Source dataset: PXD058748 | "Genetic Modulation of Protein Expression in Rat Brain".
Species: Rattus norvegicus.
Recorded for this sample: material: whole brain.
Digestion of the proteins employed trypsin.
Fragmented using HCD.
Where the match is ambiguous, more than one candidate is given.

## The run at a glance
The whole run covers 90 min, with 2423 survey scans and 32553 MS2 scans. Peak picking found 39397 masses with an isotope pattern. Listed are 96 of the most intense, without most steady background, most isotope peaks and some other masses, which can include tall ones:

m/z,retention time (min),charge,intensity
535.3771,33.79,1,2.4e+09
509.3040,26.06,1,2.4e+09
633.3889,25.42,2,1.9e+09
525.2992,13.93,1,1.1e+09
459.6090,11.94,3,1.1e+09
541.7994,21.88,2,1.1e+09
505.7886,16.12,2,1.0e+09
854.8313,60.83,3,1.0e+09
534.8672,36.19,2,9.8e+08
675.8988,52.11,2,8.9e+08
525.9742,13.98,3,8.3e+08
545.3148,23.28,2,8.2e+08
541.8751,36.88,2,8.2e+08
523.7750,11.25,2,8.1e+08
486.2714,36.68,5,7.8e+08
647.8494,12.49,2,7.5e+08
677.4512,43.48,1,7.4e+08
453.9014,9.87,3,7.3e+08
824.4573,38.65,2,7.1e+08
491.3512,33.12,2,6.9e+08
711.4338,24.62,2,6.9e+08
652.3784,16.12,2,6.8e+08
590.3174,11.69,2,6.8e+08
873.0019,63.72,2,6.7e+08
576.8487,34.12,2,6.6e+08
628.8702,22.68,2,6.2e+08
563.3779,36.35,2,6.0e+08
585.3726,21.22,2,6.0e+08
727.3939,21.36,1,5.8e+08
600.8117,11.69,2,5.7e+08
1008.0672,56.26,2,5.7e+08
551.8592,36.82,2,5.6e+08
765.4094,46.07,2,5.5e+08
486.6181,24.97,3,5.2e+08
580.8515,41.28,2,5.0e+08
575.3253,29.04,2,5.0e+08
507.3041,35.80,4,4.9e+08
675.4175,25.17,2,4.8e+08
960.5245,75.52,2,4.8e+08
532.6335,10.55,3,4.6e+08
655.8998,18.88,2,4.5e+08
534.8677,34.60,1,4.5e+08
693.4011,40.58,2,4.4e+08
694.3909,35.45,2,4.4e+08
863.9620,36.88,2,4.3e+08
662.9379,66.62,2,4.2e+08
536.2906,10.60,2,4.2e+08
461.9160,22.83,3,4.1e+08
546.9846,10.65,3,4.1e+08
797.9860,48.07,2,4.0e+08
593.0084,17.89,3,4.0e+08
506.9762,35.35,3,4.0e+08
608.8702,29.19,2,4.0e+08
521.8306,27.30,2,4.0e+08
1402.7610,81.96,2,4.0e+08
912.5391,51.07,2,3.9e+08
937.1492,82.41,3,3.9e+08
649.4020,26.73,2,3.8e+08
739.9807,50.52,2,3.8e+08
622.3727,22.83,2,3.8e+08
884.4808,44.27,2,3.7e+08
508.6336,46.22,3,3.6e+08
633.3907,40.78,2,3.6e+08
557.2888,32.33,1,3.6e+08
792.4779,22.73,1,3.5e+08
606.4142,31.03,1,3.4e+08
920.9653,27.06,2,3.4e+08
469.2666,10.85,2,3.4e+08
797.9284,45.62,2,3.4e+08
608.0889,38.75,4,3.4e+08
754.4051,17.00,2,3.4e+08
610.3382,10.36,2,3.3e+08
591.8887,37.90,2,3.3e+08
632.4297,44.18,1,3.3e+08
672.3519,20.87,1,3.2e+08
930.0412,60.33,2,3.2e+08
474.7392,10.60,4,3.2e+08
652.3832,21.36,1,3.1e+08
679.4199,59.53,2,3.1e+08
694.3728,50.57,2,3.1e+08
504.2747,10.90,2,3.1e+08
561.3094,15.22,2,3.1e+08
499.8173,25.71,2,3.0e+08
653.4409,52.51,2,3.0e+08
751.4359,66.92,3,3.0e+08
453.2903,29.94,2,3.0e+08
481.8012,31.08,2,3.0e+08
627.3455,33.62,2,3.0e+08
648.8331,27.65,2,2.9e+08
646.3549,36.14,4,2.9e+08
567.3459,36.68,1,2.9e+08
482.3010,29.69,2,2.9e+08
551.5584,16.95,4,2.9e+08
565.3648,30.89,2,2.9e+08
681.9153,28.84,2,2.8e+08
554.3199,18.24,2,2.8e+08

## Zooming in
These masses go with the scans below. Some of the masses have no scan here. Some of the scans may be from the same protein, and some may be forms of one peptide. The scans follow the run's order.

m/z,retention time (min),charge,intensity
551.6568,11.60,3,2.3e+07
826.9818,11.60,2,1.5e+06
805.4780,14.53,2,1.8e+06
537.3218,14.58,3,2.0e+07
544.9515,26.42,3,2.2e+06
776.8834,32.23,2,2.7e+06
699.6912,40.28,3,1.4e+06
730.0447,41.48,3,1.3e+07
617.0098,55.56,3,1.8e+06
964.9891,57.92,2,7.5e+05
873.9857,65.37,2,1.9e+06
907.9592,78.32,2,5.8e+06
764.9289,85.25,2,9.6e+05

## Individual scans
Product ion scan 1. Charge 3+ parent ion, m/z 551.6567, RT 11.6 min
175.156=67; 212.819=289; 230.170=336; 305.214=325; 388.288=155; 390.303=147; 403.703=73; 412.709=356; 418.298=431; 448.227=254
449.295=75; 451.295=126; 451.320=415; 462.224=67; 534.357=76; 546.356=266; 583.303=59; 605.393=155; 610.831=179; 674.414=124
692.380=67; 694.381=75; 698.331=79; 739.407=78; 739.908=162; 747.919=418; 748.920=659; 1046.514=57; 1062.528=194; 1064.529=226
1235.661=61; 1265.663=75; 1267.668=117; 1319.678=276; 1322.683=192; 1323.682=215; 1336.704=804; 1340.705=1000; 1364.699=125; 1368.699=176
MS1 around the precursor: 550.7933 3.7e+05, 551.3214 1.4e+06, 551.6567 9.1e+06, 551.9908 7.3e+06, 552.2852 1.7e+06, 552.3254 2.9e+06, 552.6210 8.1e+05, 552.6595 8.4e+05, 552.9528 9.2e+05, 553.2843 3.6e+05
Likeliest peptide: (tmtpro)-LQQENERK(tmtpro)
ID confidence: strong, 95%
Source protein: cAMP-dependent protein kinase type II-beta regulatory subunit (Prkar2b, P12369)
Identified fragments: 305.214 -> whole tag | 390.303 -> a1 | 418.298 -> b1 | 451.320 -> y1 | 546.356 -> b2 | 674.414 -> b3 | 1235.661 -> y7

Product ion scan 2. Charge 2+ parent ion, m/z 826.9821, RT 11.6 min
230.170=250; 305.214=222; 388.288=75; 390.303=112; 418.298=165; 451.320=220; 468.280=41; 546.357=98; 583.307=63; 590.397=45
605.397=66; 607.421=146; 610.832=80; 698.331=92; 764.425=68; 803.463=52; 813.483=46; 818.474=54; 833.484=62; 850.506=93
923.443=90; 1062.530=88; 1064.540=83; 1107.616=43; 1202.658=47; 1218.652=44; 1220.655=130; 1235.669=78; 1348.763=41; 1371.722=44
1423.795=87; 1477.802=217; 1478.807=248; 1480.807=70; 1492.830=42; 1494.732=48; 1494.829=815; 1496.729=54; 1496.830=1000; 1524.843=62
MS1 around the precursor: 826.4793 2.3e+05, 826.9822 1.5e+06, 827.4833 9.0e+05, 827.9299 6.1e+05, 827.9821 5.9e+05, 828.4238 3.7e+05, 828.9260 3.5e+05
Same neutral mass as scan 1, at another charge and at about the same time. Recurring here: scan 1's b1, b2, y1 and y7.
Likeliest peptide: (tmtpro)-LQQENERK(tmtpro)
ID confidence: very strong, 98%
Source protein: cAMP-dependent protein kinase type II-beta regulatory subunit (Prkar2b, P12369)
Identified fragments: 305.214 -> whole tag | 390.303 -> a1 | 418.298 -> b1 | 451.320 -> y1 | 546.357 -> b2 | 590.397 -> y2-NH3 | 607.421 -> y2 | 803.463 -> b4 | 818.474 -> prec-NH3 2+ | 833.484 -> y4-NH3 | 850.506 -> y4 | 1107.616 -> y6 | 1235.669 -> y7

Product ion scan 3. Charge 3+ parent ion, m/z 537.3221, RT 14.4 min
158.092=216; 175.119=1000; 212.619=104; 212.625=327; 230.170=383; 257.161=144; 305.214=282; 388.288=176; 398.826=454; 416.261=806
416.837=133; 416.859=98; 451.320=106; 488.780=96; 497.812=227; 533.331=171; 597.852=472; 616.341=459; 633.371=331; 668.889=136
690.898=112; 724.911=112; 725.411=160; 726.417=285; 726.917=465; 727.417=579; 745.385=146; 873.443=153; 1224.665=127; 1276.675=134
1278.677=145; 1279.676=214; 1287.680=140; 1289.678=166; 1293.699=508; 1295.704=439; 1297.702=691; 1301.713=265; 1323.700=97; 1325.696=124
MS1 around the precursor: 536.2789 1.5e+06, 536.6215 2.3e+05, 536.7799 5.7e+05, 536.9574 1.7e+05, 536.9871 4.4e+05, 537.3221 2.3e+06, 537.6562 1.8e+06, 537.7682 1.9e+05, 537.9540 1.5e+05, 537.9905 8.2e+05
Likeliest peptide: (tmtpro)-K(tmtpro)QEAEAAVR
ID confidence: very strong, 99%
Source protein: DnaJ homolog subfamily C member 11 (Dnajc11, A6IUF7)
Identified fragments: 158.092 -> y1-NH3 | 175.119 -> y1 | 257.161 -> y2-NH3 | 305.214 -> whole tag | 416.261 -> y4 | 497.812 -> b3 2+ | 533.331 -> b4 2+ | 597.852 -> b5 2+ | 616.341 -> y6 | 633.371 -> b6 2+ | 668.889 -> b7 2+ | 745.385 -> y7 | 873.443 -> y8

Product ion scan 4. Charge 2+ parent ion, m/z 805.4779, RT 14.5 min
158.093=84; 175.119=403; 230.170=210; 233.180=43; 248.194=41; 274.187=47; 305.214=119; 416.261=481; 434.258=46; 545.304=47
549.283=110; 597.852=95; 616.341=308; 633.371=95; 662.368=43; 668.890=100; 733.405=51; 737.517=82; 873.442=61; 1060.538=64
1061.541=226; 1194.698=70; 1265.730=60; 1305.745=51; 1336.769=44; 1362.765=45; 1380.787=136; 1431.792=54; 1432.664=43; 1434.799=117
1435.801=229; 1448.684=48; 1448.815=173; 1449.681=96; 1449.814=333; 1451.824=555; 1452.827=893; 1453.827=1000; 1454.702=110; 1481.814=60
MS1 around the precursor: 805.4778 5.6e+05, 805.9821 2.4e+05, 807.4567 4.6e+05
Same neutral mass as scan 3, in a different charge state and at about the same time. The peaks in common include that scan's b5 2+, b6 2+, b7 2+, y1, y4, y6 and y8.
Likeliest peptide: (tmtpro)-K(tmtpro)QEAEAAVR
ID confidence: very strong, 99%
Source protein: DnaJ homolog subfamily C member 11 (Dnajc11, A6IUF7)
Identified fragments: 158.093 -> y1-NH3 | 175.119 -> y1 | 274.187 -> y2 | 305.214 -> whole tag | 416.261 -> y4 | 545.304 -> y5 | 597.852 -> b5 2+ | 616.341 -> y6 | 633.371 -> b6 2+ | 668.890 -> b7 2+ | 737.517 -> b1 | 873.442 -> y8 | 1194.698 -> b5 | 1265.730 -> b6 | 1336.769 -> b7

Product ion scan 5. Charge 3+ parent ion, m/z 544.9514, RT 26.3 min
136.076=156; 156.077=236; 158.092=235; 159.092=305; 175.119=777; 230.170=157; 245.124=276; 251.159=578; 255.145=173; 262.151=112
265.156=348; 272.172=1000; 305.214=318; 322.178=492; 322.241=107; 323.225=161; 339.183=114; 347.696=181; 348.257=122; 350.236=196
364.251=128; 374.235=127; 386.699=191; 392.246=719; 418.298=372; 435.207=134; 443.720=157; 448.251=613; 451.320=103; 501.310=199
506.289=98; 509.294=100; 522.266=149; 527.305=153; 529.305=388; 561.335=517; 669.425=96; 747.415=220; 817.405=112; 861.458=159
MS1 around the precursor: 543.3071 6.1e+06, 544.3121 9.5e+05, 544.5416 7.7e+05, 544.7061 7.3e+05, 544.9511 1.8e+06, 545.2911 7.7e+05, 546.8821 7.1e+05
Likeliest peptide: (tmtpro)-SHNENWLSVSR
ID confidence: very strong, 99%
Source protein: Rho GTPase-activating protein 35 (Arhgap35, P81128)
Identified fragments: 158.092 -> y1-NH3 | 159.092 -> imm. W | 175.119 -> y1 | 245.124 -> y2-NH3 | 262.151 -> y2 | 265.156 -> b2 2+ | 305.214 -> whole tag | 322.178 -> b3 2+ | 364.251 -> a1 | 386.699 -> b4 2+ | 392.246 -> b1 | 435.207 -> b5-NH3 2+ | 443.720 -> b5 2+ | 448.251 -> y4 | 501.310 -> a2 | 529.305 -> b2 | 561.335 -> y5 | 747.415 -> y6 | 861.458 -> y7

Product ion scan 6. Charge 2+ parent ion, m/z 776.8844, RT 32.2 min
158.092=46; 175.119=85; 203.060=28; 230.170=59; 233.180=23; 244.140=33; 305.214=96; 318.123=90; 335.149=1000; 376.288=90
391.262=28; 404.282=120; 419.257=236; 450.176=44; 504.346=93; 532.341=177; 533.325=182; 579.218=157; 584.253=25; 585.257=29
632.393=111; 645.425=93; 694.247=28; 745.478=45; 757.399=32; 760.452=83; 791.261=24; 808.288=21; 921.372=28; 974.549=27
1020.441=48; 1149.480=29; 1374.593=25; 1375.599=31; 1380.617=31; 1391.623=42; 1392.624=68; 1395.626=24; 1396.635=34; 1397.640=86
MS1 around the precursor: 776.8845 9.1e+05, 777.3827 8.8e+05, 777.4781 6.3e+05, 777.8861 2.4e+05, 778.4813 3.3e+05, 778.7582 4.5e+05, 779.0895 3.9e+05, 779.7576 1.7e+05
Likeliest peptide: (tmtpro)-VEVLNDEDC(cam)R
ID confidence: very strong, 99%
Source protein: Nucleoredoxin (Nxn, A0A8I6A4C2)
Identified fragments: 158.092 -> y1-NH3 | 175.119 -> y1 | 305.214 -> whole tag | 318.123 -> y2-NH3 | 335.149 -> y2 | 376.288 -> a1 | 404.282 -> b1 | 450.176 -> y3 | 533.325 -> b2 | 579.218 -> y4 | 632.393 -> b3 | 694.247 -> y5 | 745.478 -> b4 | 791.261 -> y6-NH3 | 808.288 -> y6 | 921.372 -> y7 | 974.549 -> b6 | 1020.441 -> y8 | 1149.480 -> y9

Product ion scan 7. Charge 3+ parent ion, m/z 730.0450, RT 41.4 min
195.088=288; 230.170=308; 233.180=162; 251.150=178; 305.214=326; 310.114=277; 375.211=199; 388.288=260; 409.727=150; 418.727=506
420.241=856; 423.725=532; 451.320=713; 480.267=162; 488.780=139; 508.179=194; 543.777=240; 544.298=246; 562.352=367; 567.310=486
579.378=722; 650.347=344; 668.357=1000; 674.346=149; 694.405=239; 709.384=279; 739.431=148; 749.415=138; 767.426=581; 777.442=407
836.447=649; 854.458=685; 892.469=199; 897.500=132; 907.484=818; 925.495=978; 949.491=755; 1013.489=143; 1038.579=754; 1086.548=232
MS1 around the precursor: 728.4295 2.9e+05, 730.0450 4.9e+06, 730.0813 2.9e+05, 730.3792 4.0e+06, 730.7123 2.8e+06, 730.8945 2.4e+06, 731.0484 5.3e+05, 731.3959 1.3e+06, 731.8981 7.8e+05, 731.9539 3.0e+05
Likeliest peptide: (tmtpro)-DFTVSALHGDM(ox)DQK(tmtpro)
ID confidence: very strong, 99%
Source protein: Eukaryotic initiation factor 4A-II (Eif4a2, Q5RKI1)
Identified fragments: 195.088 -> int. HG | 251.150 -> int. LH | 305.214 -> whole tag | 310.114 -> int. HGD | 420.241 -> b1 | 451.320 -> y1 | 562.352 -> y2-NH3 | 567.310 -> b2 | 579.378 -> y2 | 650.347 -> b3-H2O | 668.357 -> b3 | 674.346 -> b10 2+ | 694.405 -> y3 | 739.431 -> a4 | 749.415 -> b4-H2O | 767.426 -> b4 | 777.442 -> y4-CH4SO | 836.447 -> b5-H2O | 854.458 -> b5 | 892.469 -> y5-CH4SO | 897.500 -> a6 | 907.484 -> b6-H2O | 925.495 -> b6 | 949.491 -> y6-CH4SO | 1013.489 -> y6 | 1038.579 -> b7 | 1086.548 -> y7-CH4SO

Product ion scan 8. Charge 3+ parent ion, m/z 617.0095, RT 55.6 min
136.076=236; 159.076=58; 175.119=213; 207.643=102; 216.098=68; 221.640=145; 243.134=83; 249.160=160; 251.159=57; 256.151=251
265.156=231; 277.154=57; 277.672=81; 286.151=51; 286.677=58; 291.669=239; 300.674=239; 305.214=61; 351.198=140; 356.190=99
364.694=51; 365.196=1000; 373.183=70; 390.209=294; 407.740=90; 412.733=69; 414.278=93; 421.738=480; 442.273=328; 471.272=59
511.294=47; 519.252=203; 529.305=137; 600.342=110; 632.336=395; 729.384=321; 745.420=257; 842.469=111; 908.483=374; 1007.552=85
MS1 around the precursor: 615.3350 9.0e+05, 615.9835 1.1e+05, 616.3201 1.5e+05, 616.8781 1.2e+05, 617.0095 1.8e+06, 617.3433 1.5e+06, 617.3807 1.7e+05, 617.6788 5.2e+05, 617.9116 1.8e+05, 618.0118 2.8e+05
Likeliest peptide: (tmtpro)-HSAELVYILESQR
ID confidence: very strong, 99%
Source protein: Myotubularin related protein 10 (Mtmr10, G3V810)
Identified fragments: 136.076 -> imm. Y | 159.076 -> int. SA | 175.119 -> y1 | 216.098 -> int. SQ | 221.640 -> b1 2+ | 243.134 -> int. EL | 249.160 -> int. YI-CO | 256.151 -> b2-H2O 2+ | 265.156 -> b2 2+ | 277.154 -> int. YI | 286.151 -> y2-NH3 | 291.669 -> b3-H2O 2+ | 300.674 -> b3 2+ | 305.214 -> whole tag | 356.190 -> b4-H2O 2+ | 365.196 -> b4 2+ | 373.183 -> y3-NH3 | 390.209 -> y3 | 412.733 -> b5-H2O 2+ | 414.278 -> a1 | 421.738 -> b5 2+ | 442.273 -> b1 | 471.272 -> b6 2+ | 511.294 -> b2-H2O | 519.252 -> y4 | 529.305 -> b2 | 600.342 -> b3 | 632.336 -> y5 | 729.384 -> b4 | 745.420 -> y6 | 842.469 -> b5 | 908.483 -> y7 | 1007.552 -> y8

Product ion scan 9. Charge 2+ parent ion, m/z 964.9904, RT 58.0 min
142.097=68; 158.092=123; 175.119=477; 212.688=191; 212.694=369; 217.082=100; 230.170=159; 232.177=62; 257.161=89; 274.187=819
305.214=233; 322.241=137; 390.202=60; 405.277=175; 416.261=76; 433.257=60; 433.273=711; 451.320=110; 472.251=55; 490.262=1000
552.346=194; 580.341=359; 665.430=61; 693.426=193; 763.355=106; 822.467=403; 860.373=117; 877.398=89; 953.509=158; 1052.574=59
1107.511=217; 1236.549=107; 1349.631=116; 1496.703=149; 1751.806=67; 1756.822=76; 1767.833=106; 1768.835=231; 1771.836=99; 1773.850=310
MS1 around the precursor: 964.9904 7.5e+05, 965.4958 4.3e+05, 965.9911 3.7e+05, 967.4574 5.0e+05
Likeliest peptide: (tmtpro)-QFIEMVNGTDSEVR
ID confidence: very strong, 99%
Source protein: RAN binding protein 9 (Ranbp9, A0A8I5Y176)
Identified fragments: 158.092 -> y1-NH3 | 175.119 -> y1 | 217.082 -> int. TD | 257.161 -> y2-NH3 | 274.187 -> y2 | 305.214 -> whole tag | 390.202 -> int. FIE | 405.277 -> a1 | 433.273 -> b1 | 472.251 -> y4-H2O | 490.262 -> y4 | 552.346 -> a2 | 580.341 -> b2 | 665.430 -> a3 | 693.426 -> b3 | 763.355 -> y7 | 822.467 -> b4 | 860.373 -> y8-NH3 | 877.398 -> y8 | 953.509 -> b5 | 1052.574 -> b6 | 1107.511 -> y10 | 1236.549 -> y11 | 1349.631 -> y12 | 1496.703 -> y13

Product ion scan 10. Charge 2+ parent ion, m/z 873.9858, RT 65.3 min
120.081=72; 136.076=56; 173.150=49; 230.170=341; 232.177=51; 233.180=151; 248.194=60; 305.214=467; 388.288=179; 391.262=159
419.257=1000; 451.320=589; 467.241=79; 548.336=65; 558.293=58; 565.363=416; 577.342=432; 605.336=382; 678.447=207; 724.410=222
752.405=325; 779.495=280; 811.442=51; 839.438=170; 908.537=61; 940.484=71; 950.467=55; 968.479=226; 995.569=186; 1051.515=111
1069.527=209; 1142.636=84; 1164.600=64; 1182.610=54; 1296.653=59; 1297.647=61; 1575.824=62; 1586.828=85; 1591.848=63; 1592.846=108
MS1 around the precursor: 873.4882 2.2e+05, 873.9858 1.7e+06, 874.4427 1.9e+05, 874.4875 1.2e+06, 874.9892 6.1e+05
Likeliest peptide: (tmtpro)-NWFSETLNK(tmtpro)
ID confidence: very strong, 99%
Source protein: Apolipoprotein C-I (Apoc1, P19939)
Identified fragments: 120.081 -> imm. F | 305.214 -> whole tag | 391.262 -> a1 | 419.257 -> b1 | 451.320 -> y1 | 548.336 -> y2-NH3 | 565.363 -> y2 | 577.342 -> a2 | 605.336 -> b2 | 678.447 -> y3 | 724.410 -> a3 | 752.405 -> b3 | 779.495 -> y4 | 811.442 -> a4 | 839.438 -> b4 | 908.537 -> y5 | 940.484 -> a5 | 950.467 -> b5-H2O | 968.479 -> b5 | 995.569 -> y6 | 1051.515 -> b6-H2O | 1069.527 -> b6 | 1142.636 -> y7 | 1164.600 -> b7-H2O | 1182.610 -> b7 | 1296.653 -> b8 | 1297.647 -> b8 13C

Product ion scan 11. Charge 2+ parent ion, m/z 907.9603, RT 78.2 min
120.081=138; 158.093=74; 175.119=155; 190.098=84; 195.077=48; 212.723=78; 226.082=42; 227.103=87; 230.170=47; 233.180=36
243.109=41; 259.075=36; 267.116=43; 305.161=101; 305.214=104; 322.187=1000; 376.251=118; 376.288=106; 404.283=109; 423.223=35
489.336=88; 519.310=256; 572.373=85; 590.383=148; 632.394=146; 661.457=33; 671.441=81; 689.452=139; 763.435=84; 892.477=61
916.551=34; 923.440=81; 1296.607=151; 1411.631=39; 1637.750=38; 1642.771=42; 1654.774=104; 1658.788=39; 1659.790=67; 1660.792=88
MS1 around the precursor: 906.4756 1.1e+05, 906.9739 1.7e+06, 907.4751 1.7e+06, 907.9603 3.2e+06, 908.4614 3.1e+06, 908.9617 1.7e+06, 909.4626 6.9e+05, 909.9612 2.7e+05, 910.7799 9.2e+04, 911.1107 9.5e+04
Likeliest peptide: (tmtpro)-VDIMENQIMDFR
ID confidence: very strong, 99%
Source protein: Glutathione S-transferase Mu 5 (Gstm5, Q9Z1B2)
Identified fragments: 120.081 -> imm. F | 158.093 -> y1-NH3 | 175.119 -> y1 | 243.109 -> int. NQ | 305.161 -> y2-NH3 | 305.214 -> whole tag | 322.187 -> y2 | 376.288 -> a1 | 404.283 -> b1 | 519.310 -> b2 | 632.394 -> b3 | 763.435 -> b4 | 892.477 -> b5 | 923.440 -> y7 | 1296.607 -> y10 | 1411.631 -> y11

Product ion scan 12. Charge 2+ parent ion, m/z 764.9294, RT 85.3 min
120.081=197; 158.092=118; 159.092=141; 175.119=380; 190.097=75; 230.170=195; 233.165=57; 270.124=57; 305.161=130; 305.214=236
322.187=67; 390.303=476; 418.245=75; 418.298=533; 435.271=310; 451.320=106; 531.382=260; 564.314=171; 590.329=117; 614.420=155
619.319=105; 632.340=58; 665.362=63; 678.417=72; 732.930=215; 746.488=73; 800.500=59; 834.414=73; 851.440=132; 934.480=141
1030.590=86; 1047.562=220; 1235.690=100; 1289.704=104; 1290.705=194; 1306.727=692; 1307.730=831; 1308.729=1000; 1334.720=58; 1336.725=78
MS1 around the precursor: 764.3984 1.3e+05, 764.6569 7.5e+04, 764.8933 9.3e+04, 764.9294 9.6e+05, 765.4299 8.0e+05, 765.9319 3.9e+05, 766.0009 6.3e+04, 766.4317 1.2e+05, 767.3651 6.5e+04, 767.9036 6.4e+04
Likeliest peptide: (tmtpro)-ILM(ox)WTELFR
ID confidence: very strong, 99%
Source protein: NADH dehydrogenase [ubiquinone] iron-sulfur protein 8, mitochondrial (Ndufs8, A0A8I6AL00)
Identified fragments: 120.081 -> imm. F | 158.092 -> y1-NH3 | 159.092 -> imm. W | 175.119 -> y1 | 305.161 -> y2-NH3 | 305.214 -> whole tag | 322.187 -> y2 | 390.303 -> a1 | 418.245 -> y3-NH3 | 418.298 -> b1 | 435.271 -> y3 | 531.382 -> b2 | 564.314 -> y4 | 614.420 -> b3-CH4SO | 665.362 -> y5 | 678.417 -> b3 | 732.930 -> prec-CH4SO 2+ | 800.500 -> b4-CH4SO | 834.414 -> y6-NH3 | 851.440 -> y6 | 934.480 -> y7-CH4SO | 1030.590 -> b6-CH4SO | 1047.562 -> y8-CH4SO | 1336.725 -> b8-H2O

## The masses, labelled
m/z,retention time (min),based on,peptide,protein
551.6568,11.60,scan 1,(tmtpro)-LQQENERK(tmtpro),Prkar2b
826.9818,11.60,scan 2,(tmtpro)-LQQENERK(tmtpro),Prkar2b
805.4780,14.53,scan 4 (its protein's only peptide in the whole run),(tmtpro)-K(tmtpro)QEAEAAVR,Dnajc11 (rests on one peptide)
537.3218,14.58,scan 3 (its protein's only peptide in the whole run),(tmtpro)-K(tmtpro)QEAEAAVR,Dnajc11 (rests on one peptide)
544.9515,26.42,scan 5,(tmtpro)-SHNENWLSVSR,Arhgap35
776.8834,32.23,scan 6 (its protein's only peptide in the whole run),(tmtpro)-VEVLNDEDC(cam)R,Nxn (rests on one peptide)
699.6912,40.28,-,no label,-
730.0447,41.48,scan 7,(tmtpro)-DFTVSALHGDM(ox)DQK(tmtpro),Eif4a2
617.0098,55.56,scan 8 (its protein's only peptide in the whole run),(tmtpro)-HSAELVYILESQR,Mtmr10 (rests on one peptide)
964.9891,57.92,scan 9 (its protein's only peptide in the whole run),(tmtpro)-QFIEMVNGTDSEVR,Ranbp9 (rests on one peptide)
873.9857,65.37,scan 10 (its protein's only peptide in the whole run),(tmtpro)-NWFSETLNK(tmtpro),Apoc1 (rests on one peptide)
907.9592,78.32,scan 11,(tmtpro)-VDIMENQIMDFR,Gstm5
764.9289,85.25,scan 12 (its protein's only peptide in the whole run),(tmtpro)-ILM(ox)WTELFR,Ndufs8 (rests on one peptide)